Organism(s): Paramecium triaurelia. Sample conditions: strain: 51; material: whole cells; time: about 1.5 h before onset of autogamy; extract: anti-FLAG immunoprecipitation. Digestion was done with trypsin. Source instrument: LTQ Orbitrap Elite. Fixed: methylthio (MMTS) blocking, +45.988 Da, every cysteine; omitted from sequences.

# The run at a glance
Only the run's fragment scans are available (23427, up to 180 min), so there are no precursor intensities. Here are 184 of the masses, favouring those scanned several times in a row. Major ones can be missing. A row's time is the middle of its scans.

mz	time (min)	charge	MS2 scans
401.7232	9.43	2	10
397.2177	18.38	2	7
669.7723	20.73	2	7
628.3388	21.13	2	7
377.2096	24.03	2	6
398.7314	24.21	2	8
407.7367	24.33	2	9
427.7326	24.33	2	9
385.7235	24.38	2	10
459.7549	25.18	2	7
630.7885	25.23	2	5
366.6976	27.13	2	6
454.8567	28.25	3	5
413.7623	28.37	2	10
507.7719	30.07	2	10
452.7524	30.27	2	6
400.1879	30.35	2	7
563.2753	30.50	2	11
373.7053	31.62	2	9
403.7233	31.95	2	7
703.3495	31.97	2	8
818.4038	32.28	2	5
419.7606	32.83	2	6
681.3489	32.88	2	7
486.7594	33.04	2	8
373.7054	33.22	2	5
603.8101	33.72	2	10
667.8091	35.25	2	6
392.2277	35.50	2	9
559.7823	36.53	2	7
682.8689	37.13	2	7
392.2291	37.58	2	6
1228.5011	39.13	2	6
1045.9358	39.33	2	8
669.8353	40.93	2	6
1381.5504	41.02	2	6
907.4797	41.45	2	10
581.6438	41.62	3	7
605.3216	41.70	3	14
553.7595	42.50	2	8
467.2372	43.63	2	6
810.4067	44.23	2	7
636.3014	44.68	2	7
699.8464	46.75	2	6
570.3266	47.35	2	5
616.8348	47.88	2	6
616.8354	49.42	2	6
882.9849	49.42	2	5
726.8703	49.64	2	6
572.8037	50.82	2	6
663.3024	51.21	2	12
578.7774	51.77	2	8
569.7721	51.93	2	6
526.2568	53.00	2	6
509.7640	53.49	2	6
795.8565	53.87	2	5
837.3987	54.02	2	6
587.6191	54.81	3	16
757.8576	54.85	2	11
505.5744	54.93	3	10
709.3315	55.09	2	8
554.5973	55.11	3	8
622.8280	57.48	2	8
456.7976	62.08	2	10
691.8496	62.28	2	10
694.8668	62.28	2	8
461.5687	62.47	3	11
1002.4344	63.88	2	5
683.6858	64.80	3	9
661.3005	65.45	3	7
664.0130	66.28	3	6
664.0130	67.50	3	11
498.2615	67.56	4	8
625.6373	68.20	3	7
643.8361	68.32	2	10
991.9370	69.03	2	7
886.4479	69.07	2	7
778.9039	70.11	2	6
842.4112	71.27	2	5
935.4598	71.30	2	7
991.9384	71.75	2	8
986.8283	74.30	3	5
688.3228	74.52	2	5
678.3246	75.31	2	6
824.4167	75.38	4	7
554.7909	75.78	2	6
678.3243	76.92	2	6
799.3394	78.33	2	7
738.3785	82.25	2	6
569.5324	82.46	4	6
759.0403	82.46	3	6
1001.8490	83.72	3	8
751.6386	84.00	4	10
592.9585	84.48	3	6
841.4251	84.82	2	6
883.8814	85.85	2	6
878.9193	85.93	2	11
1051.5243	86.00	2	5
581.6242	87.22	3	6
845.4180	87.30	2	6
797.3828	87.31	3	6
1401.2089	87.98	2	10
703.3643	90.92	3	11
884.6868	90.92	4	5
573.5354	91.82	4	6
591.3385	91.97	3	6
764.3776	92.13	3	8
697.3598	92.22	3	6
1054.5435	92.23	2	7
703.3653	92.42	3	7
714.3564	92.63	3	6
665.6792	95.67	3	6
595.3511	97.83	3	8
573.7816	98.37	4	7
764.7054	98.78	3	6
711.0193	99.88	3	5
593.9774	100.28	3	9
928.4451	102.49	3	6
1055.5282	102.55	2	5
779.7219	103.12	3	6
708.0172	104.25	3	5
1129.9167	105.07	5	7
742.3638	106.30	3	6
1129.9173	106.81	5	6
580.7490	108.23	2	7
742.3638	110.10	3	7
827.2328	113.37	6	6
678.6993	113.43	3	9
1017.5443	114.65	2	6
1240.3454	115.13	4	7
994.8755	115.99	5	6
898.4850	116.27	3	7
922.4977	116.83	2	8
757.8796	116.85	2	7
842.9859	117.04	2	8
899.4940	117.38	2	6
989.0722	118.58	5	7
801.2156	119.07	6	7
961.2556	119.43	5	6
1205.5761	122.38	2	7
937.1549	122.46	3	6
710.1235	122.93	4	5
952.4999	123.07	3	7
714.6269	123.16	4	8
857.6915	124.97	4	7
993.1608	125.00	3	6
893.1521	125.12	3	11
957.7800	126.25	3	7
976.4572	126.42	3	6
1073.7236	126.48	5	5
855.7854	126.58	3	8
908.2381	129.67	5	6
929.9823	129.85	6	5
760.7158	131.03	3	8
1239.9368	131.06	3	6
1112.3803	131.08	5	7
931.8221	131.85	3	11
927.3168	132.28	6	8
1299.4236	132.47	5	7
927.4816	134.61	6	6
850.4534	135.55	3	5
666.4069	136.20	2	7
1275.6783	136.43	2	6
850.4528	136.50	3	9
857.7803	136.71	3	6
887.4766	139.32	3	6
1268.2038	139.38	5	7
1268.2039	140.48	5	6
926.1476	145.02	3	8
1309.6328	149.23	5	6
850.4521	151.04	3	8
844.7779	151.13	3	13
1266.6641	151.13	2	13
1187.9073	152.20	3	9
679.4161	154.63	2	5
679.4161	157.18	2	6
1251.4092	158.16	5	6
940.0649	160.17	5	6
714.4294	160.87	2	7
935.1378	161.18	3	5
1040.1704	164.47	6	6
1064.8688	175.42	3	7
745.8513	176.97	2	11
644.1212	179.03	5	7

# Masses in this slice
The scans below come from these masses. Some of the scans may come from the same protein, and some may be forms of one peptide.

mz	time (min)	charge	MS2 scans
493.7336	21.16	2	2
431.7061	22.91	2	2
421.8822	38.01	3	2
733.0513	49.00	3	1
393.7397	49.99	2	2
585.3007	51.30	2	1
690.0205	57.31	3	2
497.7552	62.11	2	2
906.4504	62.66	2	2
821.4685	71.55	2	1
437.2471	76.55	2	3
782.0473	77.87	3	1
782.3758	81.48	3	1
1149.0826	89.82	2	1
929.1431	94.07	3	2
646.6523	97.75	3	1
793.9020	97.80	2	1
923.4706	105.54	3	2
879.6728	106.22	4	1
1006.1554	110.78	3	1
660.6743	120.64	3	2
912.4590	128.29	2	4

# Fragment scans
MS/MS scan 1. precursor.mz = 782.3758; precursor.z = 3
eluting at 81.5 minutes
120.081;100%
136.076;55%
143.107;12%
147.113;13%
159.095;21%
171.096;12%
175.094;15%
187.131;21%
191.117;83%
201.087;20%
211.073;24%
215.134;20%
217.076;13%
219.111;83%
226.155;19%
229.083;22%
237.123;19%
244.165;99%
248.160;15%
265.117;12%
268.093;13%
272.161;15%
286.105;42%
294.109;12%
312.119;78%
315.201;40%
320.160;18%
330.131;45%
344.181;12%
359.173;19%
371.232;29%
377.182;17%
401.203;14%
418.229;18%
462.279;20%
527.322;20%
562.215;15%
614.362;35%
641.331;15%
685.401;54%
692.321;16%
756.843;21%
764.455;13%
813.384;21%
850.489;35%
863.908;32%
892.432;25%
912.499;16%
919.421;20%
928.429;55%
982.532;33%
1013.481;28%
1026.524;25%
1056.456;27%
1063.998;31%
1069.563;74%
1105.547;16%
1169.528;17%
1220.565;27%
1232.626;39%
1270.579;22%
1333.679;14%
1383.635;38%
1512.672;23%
Rank 1: FATGIETLEYN[+0.9840]NVNHYYAPK
Probability correct: 0.90
Competing matches: FATGIETLEYNN[+0.9840]VNHYYAPK, 0.05
These differ only in where the modification sits.
From: Uncharacterized protein (POCTA_138.1.T0090058, A0A8S1SCR8, Paramecium octaurelia)
Assignments (best match):
120.081;100% immonium F
136.076;55% immonium Y
143.107;12% unknown
147.113;13% y1+
159.095;21% unknown
171.096;12% unknown
175.094;15% unknown
187.131;21% unknown
191.117;83% a2+
201.087;20% unknown
211.073;24% unknown
215.134;20% unknown
217.076;13% unknown
219.111;83% b2+
226.155;19% y2-H2O+
229.083;22% unknown
237.123;19% unknown
244.165;99% y2+
248.160;15% unknown
265.117;12% unknown
268.093;13% unknown
272.161;15% int(TGI)
286.105;42% unknown
294.109;12% unknown
312.119;78% unknown
315.201;40% y3+
320.160;18% b3+
330.131;45% unknown
344.181;12% int(IET)
359.173;19% b4-H2O+
371.232;29% unknown
377.182;17% b4+
401.203;14% int(TGIE)
418.229;18% unknown
462.279;20% unknown
527.322;20% unknown
562.215;15% unknown
614.362;35% unknown
641.331;15% y5+
685.401;54% unknown
692.321;16% y11++
756.843;21% y12++
764.455;13% unknown
813.384;21% y13++
850.489;35% unknown
863.908;32% y14++
892.432;25% y7+
912.499;16% unknown
919.421;20% y15-H2O++
928.429;55% y15++
982.532;33% unknown
1013.481;28% y17++
1026.524;25% unknown
1056.456;27% unknown
1063.998;31% y18++
1069.563;74% unknown
1105.547;16% y9+
1169.528;17% unknown
1220.565;27% y10+
1232.626;39% unknown
1270.579;22% unknown
1333.679;14% unknown
1383.635;38% y11+
1512.672;23% y12+

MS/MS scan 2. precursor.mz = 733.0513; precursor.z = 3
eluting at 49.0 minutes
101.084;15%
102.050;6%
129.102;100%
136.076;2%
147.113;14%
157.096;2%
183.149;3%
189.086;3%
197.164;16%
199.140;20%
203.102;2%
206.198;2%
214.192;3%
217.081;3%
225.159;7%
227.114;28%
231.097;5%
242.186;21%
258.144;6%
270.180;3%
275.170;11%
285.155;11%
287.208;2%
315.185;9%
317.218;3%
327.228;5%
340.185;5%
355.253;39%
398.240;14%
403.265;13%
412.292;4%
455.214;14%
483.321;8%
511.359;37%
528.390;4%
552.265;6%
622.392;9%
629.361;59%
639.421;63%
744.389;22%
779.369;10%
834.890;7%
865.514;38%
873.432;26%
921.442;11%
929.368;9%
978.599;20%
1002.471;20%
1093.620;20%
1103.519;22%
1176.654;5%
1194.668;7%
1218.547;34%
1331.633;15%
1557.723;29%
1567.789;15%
Rank 1: KLIGVQPEIDTEEDPEKQK via the M+1 peak
Probability correct: 0.99
Competing matches: none found
From: Uncharacterized protein (POCTA_138.1.T0090058, A0A8S1SCR8, Paramecium octaurelia)
Assignments:
101.084;15% unknown
102.050;6% unknown
129.102;100% y1-H2O+
136.076;2% unknown
147.113;14% y1+
157.096;2% int(GV)
183.149;3% unknown
189.086;3% int(DT-CO)
197.164;16% unknown
199.140;20% unknown
203.102;2% int(TE-CO)
206.198;2% unknown
214.192;3% a2+
217.081;3% int(DT)
225.159;7% b2-NH3+
227.114;28% unknown
231.097;5% int(TE)
242.186;21% b2+
258.144;6% y2-NH3+
270.180;3% int(IGV)
275.170;11% y2+
285.155;11% int(GVQ)
287.208;2% unknown
315.185;9% y5++
317.218;3% unknown
327.228;5% unknown
340.185;5% int(PEI)
355.253;39% unknown
398.240;14% int(IGVQ)
403.265;13% y3+
412.292;4% b4+
455.214;14% int(PEID)
483.321;8% unknown
511.359;37% b5+
528.390;4% unknown
552.265;6% y9++
622.392;9% b6-NH3+
629.361;59% y5+
639.421;63% b6+
744.389;22% y6+
779.369;10% y13++
834.890;7% y14-NH3++
865.514;38% b8+
873.432;26% y7+
921.442;11% y16++
929.368;9% unknown
978.599;20% b9+
1002.471;20% y8+
1093.620;20% b10+
1103.519;22% y9+
1176.654;5% b11-H2O+
1194.668;7% b11+
1218.547;34% y10+
1331.633;15% y11+
1557.723;29% y13+
1567.789;15% b14+

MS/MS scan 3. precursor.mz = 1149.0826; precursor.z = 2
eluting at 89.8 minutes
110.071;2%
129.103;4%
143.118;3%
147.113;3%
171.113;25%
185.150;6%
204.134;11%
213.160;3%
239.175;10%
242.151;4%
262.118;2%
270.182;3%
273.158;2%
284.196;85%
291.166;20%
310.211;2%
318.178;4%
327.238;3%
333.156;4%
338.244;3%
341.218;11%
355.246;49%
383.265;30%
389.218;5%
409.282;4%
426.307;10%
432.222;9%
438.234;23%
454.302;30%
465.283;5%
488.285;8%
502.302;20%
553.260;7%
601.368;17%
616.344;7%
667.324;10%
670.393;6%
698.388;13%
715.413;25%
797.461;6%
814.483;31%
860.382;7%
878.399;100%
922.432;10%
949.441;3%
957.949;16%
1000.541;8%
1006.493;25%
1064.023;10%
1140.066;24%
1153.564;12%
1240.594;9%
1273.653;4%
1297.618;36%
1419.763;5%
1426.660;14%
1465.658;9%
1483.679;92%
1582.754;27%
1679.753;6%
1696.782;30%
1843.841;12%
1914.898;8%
Rank 1: VALVAFNVGEGSFKPNNDFSGK
Probability correct: 0.99
Competing matches: none found
From: Uncharacterized protein (POCTA_138.1.T0090058, A0A8S1SCR8, Paramecium octaurelia)
Assignments:
110.071;2% unknown
129.103;4% y1-H2O+
143.118;3% a2+
147.113;3% y1+
171.113;25% b2+
185.150;6% unknown
204.134;11% y2+
213.160;3% int(LV)
239.175;10% unknown
242.151;4% unknown
262.118;2% int(FN)
270.182;3% unknown
273.158;2% y3-H2O+
284.196;85% b3+
291.166;20% y3+
310.211;2% unknown
318.178;4% int(VAF)
327.238;3% unknown
333.156;4% int(AFN)
338.244;3% unknown
341.218;11% unknown
355.246;49% unknown
383.265;30% b4+
389.218;5% unknown
409.282;4% unknown
426.307;10% a5+
432.222;9% int(VAFN)
438.234;23% y4+
454.302;30% b5+
465.283;5% unknown
488.285;8% unknown
502.302;20% unknown
553.260;7% y5+
601.368;17% b6+
616.344;7% unknown
667.324;10% unknown
670.393;6% unknown
698.388;13% b7-NH3+
715.413;25% b7+
797.461;6% b8-NH3+
814.483;31% b8+
860.382;7% y8-H2O+
878.399;100% y8+
922.432;10% y17++
949.441;3% y18-NH3++
957.949;16% y18++
1000.541;8% b10+
1006.493;25% y9+
1064.023;10% y20++
1140.066;24% precursor-H2O++
1153.564;12% y10+
1240.594;9% y11+
1273.653;4% b13-H2O+
1297.618;36% y12+
1419.763;5% b14+
1426.660;14% y13+
1465.658;9% y14-H2O+
1483.679;92% y14+
1582.754;27% y15+
1679.753;6% y16-NH3+
1696.782;30% y16+
1843.841;12% unknown
1914.898;8% y18+

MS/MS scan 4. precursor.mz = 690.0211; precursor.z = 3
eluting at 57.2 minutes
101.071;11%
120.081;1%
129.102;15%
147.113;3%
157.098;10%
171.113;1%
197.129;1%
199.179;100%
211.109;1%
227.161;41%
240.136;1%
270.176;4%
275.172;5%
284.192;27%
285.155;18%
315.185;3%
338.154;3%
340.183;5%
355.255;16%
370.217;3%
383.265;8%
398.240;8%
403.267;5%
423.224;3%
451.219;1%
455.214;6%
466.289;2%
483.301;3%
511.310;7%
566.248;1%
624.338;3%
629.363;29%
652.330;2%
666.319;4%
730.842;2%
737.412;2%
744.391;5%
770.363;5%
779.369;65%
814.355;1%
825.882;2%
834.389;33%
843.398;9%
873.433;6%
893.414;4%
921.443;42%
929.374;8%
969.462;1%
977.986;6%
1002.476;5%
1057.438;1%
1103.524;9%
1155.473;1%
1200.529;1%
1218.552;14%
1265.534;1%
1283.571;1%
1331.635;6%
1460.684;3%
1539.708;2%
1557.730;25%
Rank 1: LIGVQPEIDTEEDPEKQK
Probability correct: 0.99
Competing matches: none found
From: Uncharacterized protein (POCTA_138.1.T0090058, A0A8S1SCR8, Paramecium octaurelia)
Assignments:
101.071;11% immonium Q
120.081;1% unknown
129.102;15% y1-H2O+
147.113;3% y1+
157.098;10% int(GV)
171.113;1% int(IG)
197.129;1% unknown
199.179;100% a2+
211.109;1% unknown
227.161;41% unknown
240.136;1% unknown
270.176;4% unknown
275.172;5% y2+
284.192;27% unknown
285.155;18% int(GVQ)
315.185;3% y5++
338.154;3% unknown
340.183;5% unknown
355.255;16% unknown
370.217;3% unknown
383.265;8% b4+
398.240;8% int(IGVQ)
403.267;5% y3+
423.224;3% unknown
451.219;1% unknown
455.214;6% int(PEID)
466.289;2% unknown
483.301;3% unknown
511.310;7% unknown
566.248;1% unknown
624.338;3% unknown
629.363;29% y5+
652.330;2% y17+++
666.319;4% y11++
730.842;2% y12++
737.412;2% unknown
744.391;5% y6+
770.363;5% y13-H2O++
779.369;65% y13++
814.355;1% unknown
825.882;2% unknown
834.389;33% y14-H2O++
843.398;9% y14++
873.433;6% y7+
893.414;4% unknown
921.443;42% y16++
929.374;8% unknown
969.462;1% unknown
977.986;6% y17++
1002.476;5% y8+
1057.438;1% unknown
1103.524;9% y9+
1155.473;1% unknown
1200.529;1% unknown
1218.552;14% y10+
1265.534;1% unknown
1283.571;1% unknown
1331.635;6% y11+
1460.684;3% y12+
1539.708;2% y13-H2O+
1557.730;25% y13+

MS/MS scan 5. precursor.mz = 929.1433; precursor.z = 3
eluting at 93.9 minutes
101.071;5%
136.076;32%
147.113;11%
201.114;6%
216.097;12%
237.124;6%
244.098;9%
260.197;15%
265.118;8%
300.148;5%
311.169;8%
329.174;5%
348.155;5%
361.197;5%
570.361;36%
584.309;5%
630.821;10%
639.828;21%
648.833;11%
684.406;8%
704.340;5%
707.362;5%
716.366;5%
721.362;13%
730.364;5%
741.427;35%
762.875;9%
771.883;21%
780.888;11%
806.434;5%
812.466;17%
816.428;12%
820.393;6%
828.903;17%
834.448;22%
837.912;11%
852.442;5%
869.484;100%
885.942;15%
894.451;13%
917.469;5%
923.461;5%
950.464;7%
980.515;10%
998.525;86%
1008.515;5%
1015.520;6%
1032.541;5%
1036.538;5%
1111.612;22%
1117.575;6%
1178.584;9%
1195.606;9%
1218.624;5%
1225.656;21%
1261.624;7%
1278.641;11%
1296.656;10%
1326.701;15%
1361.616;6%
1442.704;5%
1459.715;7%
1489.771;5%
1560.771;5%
Rank 1: QDGGIIHLPTYTYTNLEGAGNPNVIK
Probability correct: 0.99
Competing matches: none found
From: Uncharacterized protein (POCTA_138.1.T0090058, A0A8S1SCR8, Paramecium octaurelia)
Assignments:
101.071;5% a1+
136.076;32% immonium Y
147.113;11% y1+
201.114;6% unknown
216.097;12% a2+
237.124;6% int(TY-CO)
244.098;9% unknown
260.197;15% y2+
265.118;8% int(TY)
300.148;5% unknown
311.169;8% int(PNV)
329.174;5% unknown
348.155;5% unknown
361.197;5% unknown
570.361;36% y5+
584.309;5% b6+
630.821;10% unknown
639.828;21% b12-H2O++
648.833;11% b12++
684.406;8% y6+
704.340;5% b7-NH3+
707.362;5% unknown
716.366;5% unknown
721.362;13% b7+
730.364;5% b13++
741.427;35% y7+
762.875;9% unknown
771.883;21% b14-H2O++
780.888;11% b14++
806.434;5% unknown
812.466;17% y8+
816.428;12% unknown
820.393;6% unknown
828.903;17% b15-H2O++
834.448;22% b8+
837.912;11% b15++
852.442;5% unknown
869.484;100% y9+
885.942;15% b16-NH3++
894.451;13% b16++
917.469;5% unknown
923.461;5% precursor-NH3+++
950.464;7% b17-NH3++
980.515;10% y10-H2O+
998.525;86% y10+
1008.515;5% unknown
1015.520;6% b10-NH3+
1032.541;5% b10+
1036.538;5% unknown
1111.612;22% y11+
1117.575;6% unknown
1178.584;9% b11-NH3+
1195.606;9% b11+
1218.624;5% unknown
1225.656;21% y12+
1261.624;7% unknown
1278.641;11% b12-H2O+
1296.656;10% b12+
1326.701;15% y13+
1361.616;6% unknown
1442.704;5% b13-NH3+
1459.715;7% b13+
1489.771;5% y14+
1560.771;5% b14+

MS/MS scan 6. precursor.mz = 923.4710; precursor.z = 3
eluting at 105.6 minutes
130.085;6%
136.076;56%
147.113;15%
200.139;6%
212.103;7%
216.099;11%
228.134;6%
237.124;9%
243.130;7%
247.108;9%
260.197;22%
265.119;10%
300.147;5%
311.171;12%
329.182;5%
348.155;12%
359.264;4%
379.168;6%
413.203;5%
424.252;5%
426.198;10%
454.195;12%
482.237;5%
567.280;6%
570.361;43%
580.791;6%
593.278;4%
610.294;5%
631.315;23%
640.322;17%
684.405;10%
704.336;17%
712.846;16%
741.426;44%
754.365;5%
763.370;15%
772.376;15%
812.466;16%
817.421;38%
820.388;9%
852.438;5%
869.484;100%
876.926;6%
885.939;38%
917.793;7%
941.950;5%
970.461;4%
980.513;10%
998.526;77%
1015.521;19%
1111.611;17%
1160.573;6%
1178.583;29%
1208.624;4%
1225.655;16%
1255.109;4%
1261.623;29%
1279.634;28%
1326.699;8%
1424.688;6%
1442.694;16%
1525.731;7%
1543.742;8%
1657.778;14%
Relative to scan 5, the neutral mass is about 17.02 Da lighter. Recurring here: that scan's y6+, y7+, y8+, y9+, y10+, y11+, y12+ and y13+. Moved by the same mass: scan 5's b6+ to 567.280, b7+ to 704.336, b8+ to 817.421, b10+ to 1015.521, b11+ to 1178.583.
Rank 1: [-17.0265]-QDGGIIHLPTYTYTNLEGAGNPNVIK
Probability correct: 0.99
Competing matches: none found
From: Uncharacterized protein (POCTA_138.1.T0090058, A0A8S1SCR8, Paramecium octaurelia)
Assignments:
130.085;6% y1-NH3+
136.076;56% immonium Y
147.113;15% y1+
200.139;6% int(NL-CO)
212.103;7% int(NP)
216.099;11% int(TN)
228.134;6% int(NL)
237.124;9% int(TY-CO)
243.130;7% unknown
247.108;9% int(TY-H2O)
260.197;22% y2+
265.119;10% int(TY)
300.147;5% unknown
311.171;12% int(PNV)
329.182;5% int(TNL)
348.155;12% unknown
359.264;4% y3+
379.168;6% unknown
413.203;5% unknown
424.252;5% unknown
426.198;10% a5+
454.195;12% b5+
482.237;5% unknown
567.280;6% b6+
570.361;43% y5+
580.791;6% b11-H2O++
593.278;4% unknown
610.294;5% unknown
631.315;23% b12-H2O++
640.322;17% b12++
684.405;10% y6+
704.336;17% b7+
712.846;16% b13-H2O++
741.426;44% y7+
754.365;5% unknown
763.370;15% b14-H2O++
772.376;15% b14++
812.466;16% y8+
817.421;38% b8+
820.388;9% b15-H2O++
852.438;5% unknown
869.484;100% y9+
876.926;6% b16-H2O++
885.939;38% b16++
917.793;7% precursor-NH3+++
941.950;5% b17-NH3++
970.461;4% b18-NH3++
980.513;10% y10-H2O+
998.526;77% y10+
1015.521;19% b10+
1111.611;17% y11+
1160.573;6% b11-H2O+
1178.583;29% b11+
1208.624;4% y12-NH3+
1225.655;16% y12+
1255.109;4% b24++
1261.623;29% b12-H2O+
1279.634;28% b12+
1326.699;8% y13+
1424.688;6% b13-H2O+
1442.694;16% b13+
1525.731;7% b14-H2O+
1543.742;8% b14+
1657.778;14% b15+

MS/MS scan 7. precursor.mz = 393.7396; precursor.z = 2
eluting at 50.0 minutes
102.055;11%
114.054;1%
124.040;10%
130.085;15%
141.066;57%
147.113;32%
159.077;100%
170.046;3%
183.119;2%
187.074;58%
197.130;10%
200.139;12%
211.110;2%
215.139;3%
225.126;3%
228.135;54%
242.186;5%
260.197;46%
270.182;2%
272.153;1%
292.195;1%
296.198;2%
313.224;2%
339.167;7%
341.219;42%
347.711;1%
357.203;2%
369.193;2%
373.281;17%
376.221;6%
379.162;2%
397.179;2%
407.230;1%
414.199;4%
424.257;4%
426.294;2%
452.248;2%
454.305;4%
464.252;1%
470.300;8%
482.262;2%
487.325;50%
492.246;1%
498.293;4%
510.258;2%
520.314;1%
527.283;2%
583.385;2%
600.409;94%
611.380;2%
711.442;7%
Rank 1: GEINILK
Probability correct: 0.99
Competing matches: none found
From: Uncharacterized protein (POCTA_138.1.T0090058, A0A8S1SCR8, Paramecium octaurelia)
Assignments:
102.055;11% immonium E
114.054;1% unknown
124.040;10% unknown
130.085;15% y1-NH3+
141.066;57% unknown
147.113;32% y1+
159.077;100% a2+
170.046;3% unknown
183.119;2% unknown
187.074;58% b2+
197.130;10% unknown
200.139;12% int(IN-CO)
211.110;2% unknown
215.139;3% unknown
225.126;3% unknown
228.135;54% int(IN)
242.186;5% y2-H2O+
260.197;46% y2+
270.182;2% unknown
272.153;1% unknown
292.195;1% y5-NH3++
296.198;2% unknown
313.224;2% unknown
339.167;7% unknown
341.219;42% int(INI)
347.711;1% unknown
357.203;2% unknown
369.193;2% unknown
373.281;17% y3+
376.221;6% unknown
379.162;2% unknown
397.179;2% unknown
407.230;1% unknown
414.199;4% b4+
424.257;4% unknown
426.294;2% unknown
452.248;2% unknown
454.305;4% int(INIL)
464.252;1% unknown
470.300;8% y4-NH3+
482.262;2% unknown
487.325;50% y4+
492.246;1% unknown
498.293;4% unknown
510.258;2% b5-NH3+
520.314;1% unknown
527.283;2% b5+
583.385;2% y5-NH3+
600.409;94% y5+
611.380;2% unknown
711.442;7% y6-H2O+

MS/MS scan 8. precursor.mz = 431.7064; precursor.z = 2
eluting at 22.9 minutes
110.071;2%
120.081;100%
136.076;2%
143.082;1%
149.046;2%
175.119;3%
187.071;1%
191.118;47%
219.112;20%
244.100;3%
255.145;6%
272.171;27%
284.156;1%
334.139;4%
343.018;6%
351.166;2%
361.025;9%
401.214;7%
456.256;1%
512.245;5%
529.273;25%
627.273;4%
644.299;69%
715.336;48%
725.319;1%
Rank 1: FADQEPR
Probability correct: 0.99
Competing matches: none found
From: Uncharacterized protein (POCTA_138.1.T0090058, A0A8S1SCR8, Paramecium octaurelia)
Assignments:
110.071;2% unknown
120.081;100% immonium F
136.076;2% unknown
143.082;1% unknown
149.046;2% unknown
175.119;3% y1+
187.071;1% int(AD)
191.118;47% a2+
219.112;20% b2+
244.100;3% unknown
255.145;6% y2-NH3+
272.171;27% y2+
284.156;1% unknown
334.139;4% b3+
343.018;6% unknown
351.166;2% unknown
361.025;9% unknown
401.214;7% y3+
456.256;1% unknown
512.245;5% y4-NH3+
529.273;25% y4+
627.273;4% y5-NH3+
644.299;69% y5+
715.336;48% y6+
725.319;1% unknown

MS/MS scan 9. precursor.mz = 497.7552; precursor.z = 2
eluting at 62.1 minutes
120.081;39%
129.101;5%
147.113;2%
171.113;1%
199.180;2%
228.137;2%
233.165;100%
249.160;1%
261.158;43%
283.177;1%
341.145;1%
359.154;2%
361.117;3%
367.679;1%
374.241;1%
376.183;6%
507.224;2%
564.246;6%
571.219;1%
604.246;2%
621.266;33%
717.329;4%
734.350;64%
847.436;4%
Rank 1: FILGGMDNK
Probability correct: 0.99
Competing matches: none found
From: Uncharacterized protein (POCTA_138.1.T0090058, A0A8S1SCR8, Paramecium octaurelia)
Assignments:
120.081;39% immonium F
129.101;5% y1-H2O+
147.113;2% y1+
171.113;1% int(LG)
199.180;2% unknown
228.137;2% unknown
233.165;100% a2+
249.160;1% unknown
261.158;43% b2+
283.177;1% unknown
341.145;1% unknown
359.154;2% y3-NH3+
361.117;3% int(MDN)
367.679;1% y7++
374.241;1% b3+
376.183;6% y3+
507.224;2% y4+
564.246;6% y5+
571.219;1% unknown
604.246;2% unknown
621.266;33% y6+
717.329;4% y7-NH3+
734.350;64% b7+
847.436;4% y8+

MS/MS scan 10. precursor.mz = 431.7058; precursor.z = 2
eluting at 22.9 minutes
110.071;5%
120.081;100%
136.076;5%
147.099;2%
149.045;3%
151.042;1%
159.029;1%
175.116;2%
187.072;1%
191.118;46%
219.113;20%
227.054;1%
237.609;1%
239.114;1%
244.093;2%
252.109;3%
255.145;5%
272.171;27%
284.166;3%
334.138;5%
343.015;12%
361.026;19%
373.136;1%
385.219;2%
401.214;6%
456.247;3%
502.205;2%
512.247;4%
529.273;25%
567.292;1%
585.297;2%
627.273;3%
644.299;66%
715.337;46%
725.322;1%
Same precursor as scan 8 and at about the same time. Shared peaks include that scan's b2+, b3+, y2+, y3+, y4+, y5+ and y6+.
Rank 1: FADQEPR
Probability correct: 0.99
Competing matches: none found
From: Uncharacterized protein (POCTA_138.1.T0090058, A0A8S1SCR8, Paramecium octaurelia)
Assignments:
110.071;5% unknown
120.081;100% immonium F
136.076;5% unknown
147.099;2% unknown
149.045;3% unknown
151.042;1% unknown
159.029;1% unknown
175.116;2% unknown
187.072;1% int(AD)
191.118;46% a2+
219.113;20% b2+
227.054;1% unknown
237.609;1% unknown
239.114;1% unknown
244.093;2% int(DQ)
252.109;3% unknown
255.145;5% y2-NH3+
272.171;27% y2+
284.166;3% unknown
334.138;5% b3+
343.015;12% unknown
361.026;19% unknown
373.136;1% int(DQE)
385.219;2% unknown
401.214;6% y3+
456.247;3% unknown
502.205;2% unknown
512.247;4% y4-NH3+
529.273;25% y4+
567.292;1% unknown
585.297;2% unknown
627.273;3% y5-NH3+
644.299;66% y5+
715.337;46% y6+
725.322;1% unknown

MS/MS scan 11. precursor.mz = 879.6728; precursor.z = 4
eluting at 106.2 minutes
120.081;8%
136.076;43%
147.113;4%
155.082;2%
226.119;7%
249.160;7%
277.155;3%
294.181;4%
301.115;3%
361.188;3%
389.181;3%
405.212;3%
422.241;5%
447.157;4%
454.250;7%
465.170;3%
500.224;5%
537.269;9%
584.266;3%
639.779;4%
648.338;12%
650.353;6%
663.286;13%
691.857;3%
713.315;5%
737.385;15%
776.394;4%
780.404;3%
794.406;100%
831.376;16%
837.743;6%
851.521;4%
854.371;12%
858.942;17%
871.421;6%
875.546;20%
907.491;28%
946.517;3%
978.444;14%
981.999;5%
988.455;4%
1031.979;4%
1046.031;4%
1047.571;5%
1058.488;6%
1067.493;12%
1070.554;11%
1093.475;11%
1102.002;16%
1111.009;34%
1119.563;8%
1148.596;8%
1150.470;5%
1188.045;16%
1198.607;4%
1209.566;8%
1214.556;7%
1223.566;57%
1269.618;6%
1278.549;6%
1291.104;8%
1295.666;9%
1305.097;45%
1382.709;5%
Rank 1: DNNRYPAFN[+0.9840]GQFQSVVHSASPGAYIGSIDQFK
Probability correct: 0.98
Competing matches: none found
From: Uncharacterized protein (POCTA_138.1.T0090058, A0A8S1SCR8, Paramecium octaurelia)
Assignments:
120.081;8% immonium F
136.076;43% immonium Y
147.113;4% y1+
155.082;2% int(PG)
226.119;7% int(PGA)
249.160;7% unknown
277.155;3% y2-NH3+
294.181;4% y2+
301.115;3% int(N[+0.9840]GQ)
361.188;3% unknown
389.181;3% int(PGAY)
405.212;3% y3-NH3+
422.241;5% y3+
447.157;4% unknown
454.250;7% y8++
465.170;3% unknown
500.224;5% b4+
537.269;9% y4+
584.266;3% unknown
639.779;4% b11++
648.338;12% y12++
650.353;6% y5+
663.286;13% b5+
691.857;3% y13++
713.315;5% b12++
737.385;15% y6+
776.394;4% y7-H2O+
780.404;3% unknown
794.406;100% y7+
831.376;16% b7+
837.743;6% unknown
851.521;4% unknown
854.371;12% unknown
858.942;17% unknown
871.421;6% unknown
875.546;20% unknown
907.491;28% y8+
946.517;3% unknown
978.444;14% b8+
981.999;5% y19++
988.455;4% b17++
1031.979;4% b18++
1046.031;4% y20++
1047.571;5% unknown
1058.488;6% b19-H2O++
1067.493;12% b19++
1070.554;11% y9+
1093.475;11% b9+
1102.002;16% b20-H2O++
1111.009;34% b20++
1119.563;8% y21++
1148.596;8% unknown
1150.470;5% unknown
1188.045;16% b22++
1198.607;4% y11+
1209.566;8% unknown
1214.556;7% b23-H2O++
1223.566;57% b23++
1269.618;6% y24++
1278.549;6% b11+
1291.104;8% unknown
1295.666;9% y12+
1305.097;45% b24++
1382.709;5% y13+

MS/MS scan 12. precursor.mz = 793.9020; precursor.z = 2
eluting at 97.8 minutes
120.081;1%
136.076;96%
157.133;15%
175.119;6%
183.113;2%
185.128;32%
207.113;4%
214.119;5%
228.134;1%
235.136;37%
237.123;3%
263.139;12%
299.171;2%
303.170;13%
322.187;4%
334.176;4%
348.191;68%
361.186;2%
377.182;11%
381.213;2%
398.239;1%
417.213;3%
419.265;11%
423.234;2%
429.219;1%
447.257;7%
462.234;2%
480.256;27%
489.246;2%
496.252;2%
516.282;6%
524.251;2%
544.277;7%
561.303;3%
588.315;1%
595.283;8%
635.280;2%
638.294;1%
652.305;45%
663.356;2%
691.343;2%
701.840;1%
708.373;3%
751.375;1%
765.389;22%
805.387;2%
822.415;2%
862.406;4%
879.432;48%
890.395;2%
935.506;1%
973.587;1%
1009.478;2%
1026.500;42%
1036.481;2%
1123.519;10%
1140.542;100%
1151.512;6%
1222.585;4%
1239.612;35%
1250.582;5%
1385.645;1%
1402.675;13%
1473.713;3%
Rank 1: LAYVNFNLGDGTFR
Probability correct: 0.99
Competing matches: none found
From: Uncharacterized protein (POCTA_138.1.T0090058, A0A8S1SCR8, Paramecium octaurelia)
Assignments:
120.081;1% immonium F
136.076;96% immonium Y
157.133;15% a2+
175.119;6% y1+
183.113;2% unknown
185.128;32% b2+
207.113;4% unknown
214.119;5% int(VN)
228.134;1% int(NL)
235.136;37% unknown
237.123;3% unknown
263.139;12% int(YV)
299.171;2% unknown
303.170;13% unknown
322.187;4% y2+
334.176;4% int(AYV)
348.191;68% b3+
361.186;2% int(VNF)
377.182;11% int(YVN)
381.213;2% unknown
398.239;1% unknown
417.213;3% unknown
419.265;11% a4+
423.234;2% y3+
429.219;1% unknown
447.257;7% b4+
462.234;2% unknown
480.256;27% y4+
489.246;2% int(NFNL)
496.252;2% unknown
516.282;6% unknown
524.251;2% int(YVNF)
544.277;7% b5-NH3+
561.303;3% b5+
588.315;1% unknown
595.283;8% y5+
635.280;2% y6-NH3+
638.294;1% unknown
652.305;45% y6+
663.356;2% unknown
691.343;2% b6-NH3+
701.840;1% y12++
708.373;3% b6+
751.375;1% unknown
765.389;22% y7+
805.387;2% b7-NH3+
822.415;2% b7+
862.406;4% y8-NH3+
879.432;48% y8+
890.395;2% unknown
935.506;1% b8+
973.587;1% unknown
1009.478;2% y9-NH3+
1026.500;42% y9+
1036.481;2% unknown
1123.519;10% y10-NH3+
1140.542;100% y10+
1151.512;6% unknown
1222.585;4% y11-NH3+
1239.612;35% y11+
1250.582;5% unknown
1385.645;1% y12-NH3+
1402.675;13% y12+
1473.713;3% y13+

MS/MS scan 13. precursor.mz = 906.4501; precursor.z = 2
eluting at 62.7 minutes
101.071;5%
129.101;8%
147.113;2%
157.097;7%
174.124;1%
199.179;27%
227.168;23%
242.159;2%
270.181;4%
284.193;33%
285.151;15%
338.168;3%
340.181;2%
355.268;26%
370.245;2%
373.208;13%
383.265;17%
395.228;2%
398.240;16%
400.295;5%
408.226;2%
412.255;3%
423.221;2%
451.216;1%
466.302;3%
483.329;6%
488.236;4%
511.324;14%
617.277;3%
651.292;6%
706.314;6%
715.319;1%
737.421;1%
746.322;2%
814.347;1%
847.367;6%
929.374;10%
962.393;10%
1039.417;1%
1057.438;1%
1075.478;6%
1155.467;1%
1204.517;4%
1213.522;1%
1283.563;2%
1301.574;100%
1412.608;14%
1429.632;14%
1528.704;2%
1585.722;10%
Compared with scan 4, the neutral mass is about 256.16 Da lighter. Recurring here: that scan's b4+ and y1+. Shifted by that mass: scan 4's y5+ to 373.208 (y3+ here), y6+ to 488.236 (y4+ here), y7+ to 617.277 (y5+ here), y8+ to 746.322 (y6+ here), y9+ to 847.367 (y7+ here).
Rank 1: LIGVQPEIDTEEDPEK
Probability correct: 0.99
Competing matches: none found
From: Uncharacterized protein (POCTA_138.1.T0090058, A0A8S1SCR8, Paramecium octaurelia)
Assignments:
101.071;5% immonium Q
129.101;8% y1-H2O+
147.113;2% y1+
157.097;7% int(GV)
174.124;1% unknown
199.179;27% a2+
227.168;23% unknown
242.159;2% unknown
270.181;4% int(IGV)
284.193;33% b3+
285.151;15% unknown
338.168;3% unknown
340.181;2% unknown
355.268;26% a4+
370.245;2% unknown
373.208;13% y3+
383.265;17% b4+
395.228;2% unknown
398.240;16% int(IGVQ)
400.295;5% unknown
408.226;2% unknown
412.255;3% unknown
423.221;2% unknown
451.216;1% unknown
466.302;3% unknown
483.329;6% a5+
488.236;4% y4+
511.324;14% b5+
617.277;3% y5+
651.292;6% y11++
706.314;6% y12-H2O++
715.319;1% y12++
737.421;1% b7+
746.322;2% y6+
814.347;1% unknown
847.367;6% y7+
929.374;10% unknown
962.393;10% y8+
1039.417;1% unknown
1057.438;1% unknown
1075.478;6% y9+
1155.467;1% unknown
1204.517;4% y10+
1213.522;1% unknown
1283.563;2% y11-H2O+
1301.574;100% y11+
1412.608;14% y12-NH3+
1429.632;14% y12+
1528.704;2% y13+
1585.722;10% y14+

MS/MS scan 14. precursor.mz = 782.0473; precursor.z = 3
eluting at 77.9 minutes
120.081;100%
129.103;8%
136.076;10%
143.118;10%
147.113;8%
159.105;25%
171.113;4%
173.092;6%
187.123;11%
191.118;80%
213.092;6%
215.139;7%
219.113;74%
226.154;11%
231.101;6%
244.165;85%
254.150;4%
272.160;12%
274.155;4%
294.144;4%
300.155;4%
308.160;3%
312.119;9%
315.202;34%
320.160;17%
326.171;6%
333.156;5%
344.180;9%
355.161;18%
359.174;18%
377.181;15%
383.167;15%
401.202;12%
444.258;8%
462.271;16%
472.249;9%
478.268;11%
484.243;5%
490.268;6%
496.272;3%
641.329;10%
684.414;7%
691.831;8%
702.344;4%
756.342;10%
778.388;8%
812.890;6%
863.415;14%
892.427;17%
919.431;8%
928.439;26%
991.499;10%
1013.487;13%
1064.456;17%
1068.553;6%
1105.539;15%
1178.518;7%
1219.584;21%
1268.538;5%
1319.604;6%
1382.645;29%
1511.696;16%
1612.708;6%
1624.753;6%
Against scan 1, the neutral mass is about 0.99 Da lighter. Recurring here: scan 1's b3+, b4+, y1+, y2+, y3+, y5+, y7+ and y9+. Moved by the same mass, divided by the ion's charge: that scan's y10+ to 1219.584, y11+ to 1382.645, y11++ to 691.831, y12+ to 1511.696, y12++ to 756.342.
Rank 1: FATGIETLEYNNVNHYYAPK
Probability correct: 0.99
Competing matches: none found
From: Uncharacterized protein (POCTA_138.1.T0090058, A0A8S1SCR8, Paramecium octaurelia)
Assignments:
120.081;100% immonium F
129.103;8% y1-H2O+
136.076;10% immonium Y
143.118;10% int(GI-CO)
147.113;8% y1+
159.105;25% unknown
171.113;4% int(GI)
173.092;6% int(AT)
187.123;11% unknown
191.118;80% a2+
213.092;6% unknown
215.139;7% int(TL)
219.113;74% b2+
226.154;11% y2-H2O+
231.101;6% unknown
244.165;85% y2+
254.150;4% int(TGI-H2O)
272.160;12% int(TGI)
274.155;4% unknown
294.144;4% unknown
300.155;4% int(GIE)
308.160;3% unknown
312.119;9% unknown
315.202;34% y3+
320.160;17% b3+
326.171;6% int(IET-H2O)
333.156;5% unknown
344.180;9% int(IET)
355.161;18% unknown
359.174;18% b4-H2O+
377.181;15% b4+
383.167;15% unknown
401.202;12% int(TGIE)
444.258;8% unknown
462.271;16% a5+
472.249;9% unknown
478.268;11% y4+
484.243;5% unknown
490.268;6% b5+
496.272;3% unknown
641.329;10% y5+
684.414;7% unknown
691.831;8% y11++
702.344;4% b7-H2O+
756.342;10% y12++
778.388;8% y6+
812.890;6% y13++
863.415;14% y14++
892.427;17% y7+
919.431;8% y15-NH3++
928.439;26% unknown
991.499;10% y8+
1013.487;13% unknown
1064.456;17% unknown
1068.553;6% unknown
1105.539;15% y9+
1178.518;7% unknown
1219.584;21% y10+
1268.538;5% unknown
1319.604;6% unknown
1382.645;29% y11+
1511.696;16% y12+
1612.708;6% unknown
1624.753;6% unknown

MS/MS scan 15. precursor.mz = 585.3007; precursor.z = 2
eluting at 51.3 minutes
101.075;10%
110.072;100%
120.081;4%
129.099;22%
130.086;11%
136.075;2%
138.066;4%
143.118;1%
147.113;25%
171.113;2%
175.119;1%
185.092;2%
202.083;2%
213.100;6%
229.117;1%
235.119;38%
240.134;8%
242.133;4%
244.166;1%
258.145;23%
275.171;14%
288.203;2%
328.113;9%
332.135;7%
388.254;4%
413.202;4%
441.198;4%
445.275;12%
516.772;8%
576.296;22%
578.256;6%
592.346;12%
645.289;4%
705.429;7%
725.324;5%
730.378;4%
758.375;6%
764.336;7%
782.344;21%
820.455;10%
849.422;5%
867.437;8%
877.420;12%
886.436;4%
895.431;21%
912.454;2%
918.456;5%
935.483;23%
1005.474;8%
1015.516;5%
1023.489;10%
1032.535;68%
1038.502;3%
Rank 1: HPDDIFGLQK
Probability correct: 0.99
Competing matches: none found
From: Uncharacterized protein (POCTA_138.1.T0090058, A0A8S1SCR8, Paramecium octaurelia)
Assignments:
101.075;10% unknown
110.072;100% immonium H
120.081;4% immonium F
129.099;22% unknown
130.086;11% y1-NH3+
136.075;2% unknown
138.066;4% unknown
143.118;1% int(GL-CO)
147.113;25% y1+
171.113;2% int(GL)
175.119;1% unknown
185.092;2% unknown
202.083;2% unknown
213.100;6% unknown
229.117;1% int(DI)
235.119;38% b2+
240.134;8% unknown
242.133;4% unknown
244.166;1% unknown
258.145;23% y2-NH3+
275.171;14% y2+
288.203;2% unknown
328.113;9% int(PDD)
332.135;7% b3-H2O+
388.254;4% y3+
413.202;4% unknown
441.198;4% int(PDDI)
445.275;12% y4+
516.772;8% y9++
576.296;22% precursor-H2O++
578.256;6% b5+
592.346;12% y5+
645.289;4% int(PDDIFG)
705.429;7% y6+
725.324;5% b6+
730.378;4% unknown
758.375;6% unknown
764.336;7% b7-H2O+
782.344;21% b7+
820.455;10% y7+
849.422;5% unknown
867.437;8% a8+
877.420;12% b8-H2O+
886.436;4% unknown
895.431;21% b8+
912.454;2% unknown
918.456;5% y8-NH3+
935.483;23% y8+
1005.474;8% b9-H2O+
1015.516;5% y9-NH3+
1023.489;10% b9+
1032.535;68% y9+
1038.502;3% unknown

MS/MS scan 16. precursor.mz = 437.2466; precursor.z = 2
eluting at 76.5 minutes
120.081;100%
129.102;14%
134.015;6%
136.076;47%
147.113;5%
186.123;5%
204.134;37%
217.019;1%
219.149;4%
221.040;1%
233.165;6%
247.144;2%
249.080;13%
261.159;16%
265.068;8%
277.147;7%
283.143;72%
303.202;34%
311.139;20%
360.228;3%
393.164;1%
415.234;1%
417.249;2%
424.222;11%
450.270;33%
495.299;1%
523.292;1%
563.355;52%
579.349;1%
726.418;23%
Rank 1: FYIFVGK
Probability correct: 0.99
Competing matches: none found
From: Uncharacterized protein (POCTA_138.1.T0090058, A0A8S1SCR8, Paramecium octaurelia)
Assignments:
120.081;100% immonium F
129.102;14% y1-H2O+
134.015;6% unknown
136.076;47% immonium Y
147.113;5% y1+
186.123;5% y2-H2O+
204.134;37% y2+
217.019;1% unknown
219.149;4% int(FV-CO)
221.040;1% unknown
233.165;6% int(IF-CO)
247.144;2% int(FV)
249.080;13% unknown
261.159;16% int(IF)
265.068;8% unknown
277.147;7% unknown
283.143;72% a2+
303.202;34% y3+
311.139;20% b2+
360.228;3% int(IFV)
393.164;1% unknown
415.234;1% unknown
417.249;2% int(IFVG)
424.222;11% b3+
450.270;33% y4+
495.299;1% unknown
523.292;1% int(YIFV)
563.355;52% y5+
579.349;1% unknown
726.418;23% y6+

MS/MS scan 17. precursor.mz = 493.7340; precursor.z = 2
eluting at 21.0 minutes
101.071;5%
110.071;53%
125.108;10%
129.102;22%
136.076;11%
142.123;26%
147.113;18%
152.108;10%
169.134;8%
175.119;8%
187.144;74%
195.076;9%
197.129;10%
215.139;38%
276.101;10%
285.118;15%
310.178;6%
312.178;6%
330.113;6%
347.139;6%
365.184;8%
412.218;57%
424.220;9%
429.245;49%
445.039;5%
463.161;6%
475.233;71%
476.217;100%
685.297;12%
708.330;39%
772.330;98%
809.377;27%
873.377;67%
Rank 1: LTSNM[+15.9949]NYK
Probability correct: 0.99
Competing matches: none found
From: Uncharacterized protein (POCTA_138.1.T0090058, A0A8S1SCR8, Paramecium octaurelia)
Assignments:
101.071;5% unknown
110.071;53% unknown
125.108;10% unknown
129.102;22% y1-H2O+
136.076;11% immonium Y
142.123;26% unknown
147.113;18% y1+
152.108;10% unknown
169.134;8% unknown
175.119;8% unknown
187.144;74% a2+
195.076;9% unknown
197.129;10% b2-H2O+
215.139;38% b2+
276.101;10% unknown
285.118;15% unknown
310.178;6% y2+
312.178;6% unknown
330.113;6% unknown
347.139;6% unknown
365.184;8% unknown
412.218;57% unknown
424.220;9% y3+
429.245;49% unknown
445.039;5% unknown
463.161;6% int(SNM[+15.9949]N)
475.233;71% unknown
476.217;100% unknown
685.297;12% y5+
708.330;39% y6-CH4SO+
772.330;98% y6+
809.377;27% y7-CH4SO+
873.377;67% y7+

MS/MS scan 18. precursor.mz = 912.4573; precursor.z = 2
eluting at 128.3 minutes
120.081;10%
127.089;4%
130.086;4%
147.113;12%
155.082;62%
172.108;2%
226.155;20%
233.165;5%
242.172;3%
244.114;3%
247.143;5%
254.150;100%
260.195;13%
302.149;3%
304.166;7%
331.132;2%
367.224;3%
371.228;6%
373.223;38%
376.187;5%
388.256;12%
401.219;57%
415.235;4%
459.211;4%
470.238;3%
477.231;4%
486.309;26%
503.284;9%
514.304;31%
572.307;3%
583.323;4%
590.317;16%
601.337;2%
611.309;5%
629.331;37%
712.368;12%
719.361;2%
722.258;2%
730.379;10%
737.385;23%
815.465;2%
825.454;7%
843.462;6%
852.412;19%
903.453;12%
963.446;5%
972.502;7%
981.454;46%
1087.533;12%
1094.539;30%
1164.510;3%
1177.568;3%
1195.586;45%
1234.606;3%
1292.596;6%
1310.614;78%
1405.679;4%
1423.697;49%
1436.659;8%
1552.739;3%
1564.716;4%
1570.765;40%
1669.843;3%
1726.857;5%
Rank 1: PGVFLDTIEDFSDQLK
Probability correct: 0.99
Competing matches: none found
From: Uncharacterized protein (POCTA_138.1.T0090058, A0A8S1SCR8, Paramecium octaurelia)
Assignments:
120.081;10% immonium F
127.089;4% a2+
130.086;4% y1-NH3+
147.113;12% y1+
155.082;62% b2+
172.108;2% unknown
226.155;20% a3+
233.165;5% unknown
242.172;3% unknown
244.114;3% unknown
247.143;5% int(VF)
254.150;100% b3+
260.195;13% y2+
302.149;3% unknown
304.166;7% int(GVF)
331.132;2% unknown
367.224;3% unknown
371.228;6% y3-NH3+
373.223;38% a4+
376.187;5% int(FLD)
388.256;12% y3+
401.219;57% b4+
415.235;4% unknown
459.211;4% int(DTIE)
470.238;3% unknown
477.231;4% unknown
486.309;26% a5+
503.284;9% y4+
514.304;31% b5+
572.307;3% y5-H2O+
583.323;4% unknown
590.317;16% y5+
601.337;2% a6+
611.309;5% unknown
629.331;37% b6+
712.368;12% b7-H2O+
719.361;2% unknown
722.258;2% unknown
730.379;10% b7+
737.385;23% y6+
815.465;2% a8+
825.454;7% b8-H2O+
843.462;6% b8+
852.412;19% y7+
903.453;12% precursor-H2O++
963.446;5% y8-H2O+
972.502;7% b9+
981.454;46% y8+
1087.533;12% b10+
1094.539;30% y9+
1164.510;3% unknown
1177.568;3% y10-H2O+
1195.586;45% y10+
1234.606;3% b11+
1292.596;6% y11-H2O+
1310.614;78% y11+
1405.679;4% y12-H2O+
1423.697;49% y12+
1436.659;8% b13+
1552.739;3% unknown
1564.716;4% b14+
1570.765;40% y13+
1669.843;3% y14+
1726.857;5% y15+

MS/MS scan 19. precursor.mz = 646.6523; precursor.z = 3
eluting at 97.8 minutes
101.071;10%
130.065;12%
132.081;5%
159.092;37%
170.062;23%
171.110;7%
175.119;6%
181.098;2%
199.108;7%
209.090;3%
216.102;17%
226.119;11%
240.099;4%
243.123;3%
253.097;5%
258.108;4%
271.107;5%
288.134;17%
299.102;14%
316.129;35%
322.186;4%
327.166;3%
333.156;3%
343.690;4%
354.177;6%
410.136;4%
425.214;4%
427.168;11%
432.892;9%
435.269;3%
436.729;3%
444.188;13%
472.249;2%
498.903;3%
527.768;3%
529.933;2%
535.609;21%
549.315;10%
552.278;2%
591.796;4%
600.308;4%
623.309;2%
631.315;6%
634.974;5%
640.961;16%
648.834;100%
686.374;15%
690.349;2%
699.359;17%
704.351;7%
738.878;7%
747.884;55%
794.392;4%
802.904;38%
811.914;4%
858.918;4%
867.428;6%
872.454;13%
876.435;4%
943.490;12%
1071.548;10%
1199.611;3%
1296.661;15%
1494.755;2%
Rank 1: WEQPTPQQAWHNLFR
Probability correct: 0.50
Competing matches: WEQPTPQQAWHNIFR, 0.50
The I/L forms fit the peaks equally well.
From: Uncharacterized protein (POCTA_138.1.T0090058, A0A8S1SCR8, Paramecium octaurelia)
Assignments (best match):
101.071;10% immonium Q
130.065;12% unknown
132.081;5% unknown
159.092;37% immonium W
170.062;23% unknown
171.110;7% unknown
175.119;6% y1+
181.098;2% int(PT-H2O)
199.108;7% int(PT)
209.090;3% unknown
216.102;17% unknown
226.119;11% int(QP)
240.099;4% int(EQ-H2O)
243.123;3% unknown
253.097;5% unknown
258.108;4% int(EQ)
271.107;5% unknown
288.134;17% a2+
299.102;14% unknown
316.129;35% b2+
322.186;4% y2+
327.166;3% int(QPT)
333.156;3% unknown
343.690;4% y5++
354.177;6% int(PQQ)
410.136;4% unknown
425.214;4% int(PQQA)
427.168;11% unknown
432.892;9% unknown
435.269;3% y3+
436.729;3% y6++
444.188;13% b3+
472.249;2% y7++
498.903;3% unknown
527.768;3% y8-NH3++
529.933;2% unknown
535.609;21% unknown
549.315;10% y4+
552.278;2% int(PTPQQ)
591.796;4% y9-NH3++
600.308;4% y9++
623.309;2% unknown
631.315;6% unknown
634.974;5% unknown
640.961;16% unknown
648.834;100% y10++
686.374;15% y5+
690.349;2% y11-H2O++
699.359;17% y11++
704.351;7% unknown
738.878;7% y12-H2O++
747.884;55% y12++
794.392;4% unknown
802.904;38% y13-H2O++
811.914;4% y13++
858.918;4% unknown
867.428;6% y14-H2O++
872.454;13% y6+
876.435;4% y14++
943.490;12% y7+
1071.548;10% y8+
1199.611;3% y9+
1296.661;15% y10+
1494.755;2% y12+

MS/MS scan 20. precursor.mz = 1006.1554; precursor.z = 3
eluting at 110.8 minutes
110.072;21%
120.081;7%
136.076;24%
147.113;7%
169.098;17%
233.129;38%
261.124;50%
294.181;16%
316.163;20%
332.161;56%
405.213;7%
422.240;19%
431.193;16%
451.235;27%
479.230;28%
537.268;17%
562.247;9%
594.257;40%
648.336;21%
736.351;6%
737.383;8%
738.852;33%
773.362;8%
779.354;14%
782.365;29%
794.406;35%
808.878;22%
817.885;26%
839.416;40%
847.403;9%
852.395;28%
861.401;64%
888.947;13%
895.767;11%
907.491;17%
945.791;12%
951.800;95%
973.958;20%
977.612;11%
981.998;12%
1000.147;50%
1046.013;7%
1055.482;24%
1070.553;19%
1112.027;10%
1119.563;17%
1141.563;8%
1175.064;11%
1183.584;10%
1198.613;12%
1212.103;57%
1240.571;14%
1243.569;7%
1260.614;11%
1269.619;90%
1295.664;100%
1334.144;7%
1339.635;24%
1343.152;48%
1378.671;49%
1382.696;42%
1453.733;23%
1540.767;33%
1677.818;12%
Compared with scan 11, the neutral mass is about 499.22 Da lighter. Shared peaks include that scan's y9+, y11+, y12+, y12++, y13+, y19++, y21++ and y24++. Moved by the same mass, divided by the ion's charge: scan 11's b7+ to 332.161 (b3+ here), b8+ to 479.230 (b4+ here), b9+ to 594.257 (b5+ here), b17++ to 738.852 (b13++ here), b18++ to 782.365 (b14++ here).
Rank 1: YPAFN[+0.9840]GQFQSVVHSASPGAYIGSIDQFK
Probability correct: 0.98
Competing matches: none found
From: Uncharacterized protein (POCTA_138.1.T0090058, A0A8S1SCR8, Paramecium octaurelia)
Assignments:
110.072;21% immonium H
120.081;7% immonium F
136.076;24% immonium Y
147.113;7% y1+
169.098;17% int(PA)
233.129;38% a2+
261.124;50% b2+
294.181;16% y2+
316.163;20% unknown
332.161;56% b3+
405.213;7% y3-NH3+
422.240;19% y3+
431.193;16% int(PAFN[+0.9840])
451.235;27% a4+
479.230;28% b4+
537.268;17% y4+
562.247;9% unknown
594.257;40% b5+
648.336;21% y12++
736.351;6% unknown
737.383;8% y6+
738.852;33% b13++
773.362;8% b14-H2O++
779.354;14% unknown
782.365;29% b14++
794.406;35% y7+
808.878;22% b15-H2O++
817.885;26% b15++
839.416;40% y16++
847.403;9% unknown
852.395;28% b16-H2O++
861.401;64% b16++
888.947;13% y17++
895.767;11% y25+++
907.491;17% y8+
945.791;12% unknown
951.800;95% y27+++
973.958;20% b19++
977.612;11% unknown
981.998;12% y19++
1000.147;50% precursor-H2O+++
1046.013;7% unknown
1055.482;24% b20++
1070.553;19% y9+
1112.027;10% b21++
1119.563;17% y21++
1141.563;8% unknown
1175.064;11% unknown
1183.584;10% y22++
1198.613;12% y11+
1212.103;57% y23++
1240.571;14% b11+
1243.569;7% unknown
1260.614;11% y24-H2O++
1269.619;90% y24++
1295.664;100% y12+
1334.144;7% y25-H2O++
1339.635;24% b12+
1343.152;48% y25++
1378.671;49% y26++
1382.696;42% y13+
1453.733;23% y14+
1540.767;33% y15+
1677.818;12% y16+

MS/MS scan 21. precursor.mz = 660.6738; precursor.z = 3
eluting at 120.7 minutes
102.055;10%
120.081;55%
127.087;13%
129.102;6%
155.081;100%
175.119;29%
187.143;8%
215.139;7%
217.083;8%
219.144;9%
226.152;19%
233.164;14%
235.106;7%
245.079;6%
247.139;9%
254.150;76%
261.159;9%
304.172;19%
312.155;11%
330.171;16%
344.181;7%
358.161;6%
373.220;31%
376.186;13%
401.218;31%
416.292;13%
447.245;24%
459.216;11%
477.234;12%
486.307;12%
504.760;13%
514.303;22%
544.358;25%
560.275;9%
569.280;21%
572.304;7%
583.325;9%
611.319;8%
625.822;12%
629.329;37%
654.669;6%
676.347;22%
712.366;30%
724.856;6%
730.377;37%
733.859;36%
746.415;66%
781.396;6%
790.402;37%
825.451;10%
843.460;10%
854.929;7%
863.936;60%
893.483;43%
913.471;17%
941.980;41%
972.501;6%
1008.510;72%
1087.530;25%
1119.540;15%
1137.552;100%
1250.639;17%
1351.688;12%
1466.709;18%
Against scan 18, the neutral mass is about 156.10 Da heavier. Shared peaks include scan 18's b3+, b4+, b5+, b6+, b7+, b8+, b9+ and b10+. Shifted by that mass: scan 18's y3+ to 544.358 (y4+ here), y5+ to 746.415 (y6+ here), y6+ to 893.483 (y7+ here), y7+ to 1008.510 (y8+ here), y8+ to 1137.552 (y9+ here).
Rank 1: PGVFLDTIEDFSDQLKR
Probability correct: 0.99
Competing matches: none found
From: Uncharacterized protein (POCTA_138.1.T0090058, A0A8S1SCR8, Paramecium octaurelia)
Assignments:
102.055;10% immonium E
120.081;55% immonium F
127.087;13% a2+
129.102;6% unknown
155.081;100% b2+
175.119;29% y1+
187.143;8% int(TI-CO)
215.139;7% int(TI)
217.083;8% int(DT)
219.144;9% unknown
226.152;19% a3+
233.164;14% int(FL-CO)
235.106;7% int(FS)
245.079;6% unknown
247.139;9% unknown
254.150;76% b3+
261.159;9% int(FL)
304.172;19% unknown
312.155;11% unknown
330.171;16% unknown
344.181;7% int(TIE)
358.161;6% int(IED)
373.220;31% a4+
376.186;13% int(FLD)
401.218;31% b4+
416.292;13% unknown
447.245;24% y7++
459.216;11% unknown
477.234;12% int(FLDT)
486.307;12% a5+
504.760;13% y8++
514.303;22% b5+
544.358;25% y4+
560.275;9% y9-H2O++
569.280;21% y9++
572.304;7% unknown
583.325;9% unknown
611.319;8% b6-H2O+
625.822;12% y10++
629.329;37% b6+
654.669;6% precursor-H2O+++
676.347;22% y11++
712.366;30% b7-H2O+
724.856;6% y12-H2O++
730.377;37% b7+
733.859;36% y12++
746.415;66% y6+
781.396;6% y13-H2O++
790.402;37% y13++
825.451;10% b8-H2O+
843.460;10% b8+
854.929;7% y14-H2O++
863.936;60% y14++
893.483;43% y7+
913.471;17% y15++
941.980;41% y16++
972.501;6% b9+
1008.510;72% y8+
1087.530;25% b10+
1119.540;15% y9-H2O+
1137.552;100% y9+
1250.639;17% y10+
1351.688;12% y11+
1466.709;18% y12+

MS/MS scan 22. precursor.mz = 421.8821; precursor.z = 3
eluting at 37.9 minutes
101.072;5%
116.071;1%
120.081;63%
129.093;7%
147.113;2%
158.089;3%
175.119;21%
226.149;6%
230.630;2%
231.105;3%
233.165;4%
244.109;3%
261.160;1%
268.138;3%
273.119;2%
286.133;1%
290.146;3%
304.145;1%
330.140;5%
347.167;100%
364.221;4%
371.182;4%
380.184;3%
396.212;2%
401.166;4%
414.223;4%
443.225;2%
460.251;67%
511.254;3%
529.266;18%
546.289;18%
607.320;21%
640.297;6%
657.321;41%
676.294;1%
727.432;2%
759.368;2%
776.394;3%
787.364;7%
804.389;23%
Rank 1: QPSTDKFLGDR
Probability correct: 0.99
Competing matches: none found
From: Uncharacterized protein (POCTA_138.1.T0090058, A0A8S1SCR8, Paramecium octaurelia)
Assignments:
101.072;5% a1+
116.071;1% unknown
120.081;63% immonium F
129.093;7% unknown
147.113;2% unknown
158.089;3% unknown
175.119;21% y1+
226.149;6% unknown
230.630;2% y4++
231.105;3% unknown
233.165;4% int(FL-CO)
244.109;3% unknown
261.160;1% int(FL)
268.138;3% unknown
273.119;2% y2-NH3+
286.133;1% unknown
290.146;3% y2+
304.145;1% unknown
330.140;5% y3-NH3+
347.167;100% y3+
364.221;4% unknown
371.182;4% unknown
380.184;3% unknown
396.212;2% unknown
401.166;4% int(PSTD)
414.223;4% unknown
443.225;2% y4-NH3+
460.251;67% y4+
511.254;3% y9-NH3++
529.266;18% unknown
546.289;18% unknown
607.320;21% y5+
640.297;6% b6-NH3+
657.321;41% b6+
676.294;1% unknown
727.432;2% unknown
759.368;2% unknown
776.394;3% a7+
787.364;7% b7-NH3+
804.389;23% b7+

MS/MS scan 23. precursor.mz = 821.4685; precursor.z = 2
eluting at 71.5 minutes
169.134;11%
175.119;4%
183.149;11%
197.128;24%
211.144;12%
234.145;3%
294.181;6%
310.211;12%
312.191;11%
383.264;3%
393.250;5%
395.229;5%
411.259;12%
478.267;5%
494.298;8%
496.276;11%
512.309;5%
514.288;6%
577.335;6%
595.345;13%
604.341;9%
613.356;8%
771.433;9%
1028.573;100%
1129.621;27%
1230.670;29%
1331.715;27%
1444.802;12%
Rank 1: VPLTTTPLVDSQITR via the M+1 peak
Probability correct: 0.99
Competing matches: none found
From: Uncharacterized protein (POCTA_138.1.T0090058, A0A8S1SCR8, Paramecium octaurelia)
Assignments:
169.134;11% a2+
175.119;4% y1+
183.149;11% int(PL-CO)
197.128;24% b2+
211.144;12% int(PL)
234.145;3% unknown
294.181;6% int(PLT-H2O)
310.211;12% b3+
312.191;11% int(PLT)
383.264;3% a4+
393.250;5% b4-H2O+
395.229;5% unknown
411.259;12% b4+
478.267;5% unknown
494.298;8% b5-H2O+
496.276;11% unknown
512.309;5% b5+
514.288;6% int(PLTTT)
577.335;6% unknown
595.345;13% b6-H2O+
604.341;9% y5+
613.356;8% b6+
771.433;9% y14++
1028.573;100% y9+
1129.621;27% y10+
1230.670;29% y11+
1331.715;27% y12+
1444.802;12% y13+

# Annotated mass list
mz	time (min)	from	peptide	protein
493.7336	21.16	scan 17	LTSNM[+15.9949]NYK	Uncharacterized protein (A0A8S1SCR8)
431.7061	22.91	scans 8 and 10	FADQEPR	Uncharacterized protein (A0A8S1SCR8)
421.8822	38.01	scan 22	QPSTDKFLGDR	Uncharacterized protein (A0A8S1SCR8)
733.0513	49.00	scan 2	KLIGVQPEIDTEEDPEKQK via the M+1 peak	Uncharacterized protein (A0A8S1SCR8)
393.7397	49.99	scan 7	GEINILK	Uncharacterized protein (A0A8S1SCR8)
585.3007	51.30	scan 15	HPDDIFGLQK	Uncharacterized protein (A0A8S1SCR8)
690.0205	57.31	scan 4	LIGVQPEIDTEEDPEKQK	Uncharacterized protein (A0A8S1SCR8)
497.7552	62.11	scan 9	FILGGMDNK	Uncharacterized protein (A0A8S1SCR8)
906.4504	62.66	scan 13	LIGVQPEIDTEEDPEK	Uncharacterized protein (A0A8S1SCR8)
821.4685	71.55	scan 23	VPLTTTPLVDSQITR via the M+1 peak	Uncharacterized protein (A0A8S1SCR8)
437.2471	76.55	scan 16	FYIFVGK	Uncharacterized protein (A0A8S1SCR8)
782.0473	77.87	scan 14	FATGIETLEYNNVNHYYAPK	Uncharacterized protein (A0A8S1SCR8)
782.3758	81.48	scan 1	FATGIETLEYN[+0.9840]NVNHYYAPK (site uncertain)	Uncharacterized protein (A0A8S1SCR8)
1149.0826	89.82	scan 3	VALVAFNVGEGSFKPNNDFSGK	Uncharacterized protein (A0A8S1SCR8)
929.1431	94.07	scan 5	QDGGIIHLPTYTYTNLEGAGNPNVIK	Uncharacterized protein (A0A8S1SCR8)
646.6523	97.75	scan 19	WEQPTPQQAWHNLFR (I or L uncertain)	Uncharacterized protein (A0A8S1SCR8)
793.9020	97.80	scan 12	LAYVNFNLGDGTFR	Uncharacterized protein (A0A8S1SCR8)
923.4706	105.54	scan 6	[-17.0265]-QDGGIIHLPTYTYTNLEGAGNPNVIK	Uncharacterized protein (A0A8S1SCR8)
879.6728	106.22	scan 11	DNNRYPAFN[+0.9840]GQFQSVVHSASPGAYIGSIDQFK	Uncharacterized protein (A0A8S1SCR8)
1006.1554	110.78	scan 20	YPAFN[+0.9840]GQFQSVVHSASPGAYIGSIDQFK	Uncharacterized protein (A0A8S1SCR8)
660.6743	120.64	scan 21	PGVFLDTIEDFSDQLKR	Uncharacterized protein (A0A8S1SCR8)
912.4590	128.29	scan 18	PGVFLDTIEDFSDQLK	Uncharacterized protein (A0A8S1SCR8)

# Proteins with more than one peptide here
- Scans 1, 2, 3, 4, 5, 6, 7, 8, 9, 10, 11, 12, 13, 14, 15, 16, 17, 18, 19, 20, 21, 22 and 23: 20 peptides of Uncharacterized protein (POCTA_138.1.T0090058, A0A8S1SCR8, Paramecium octaurelia). These scans cover residues 549-559, 568-593, 644-650, 661-682, 694-712, 782-789, 855-861, 877-885, 903-919, 1065-1084, 1102-1115, 1122-1138, 1312-1343, 1357-1371 and 1398-1412 of its 7602 residues.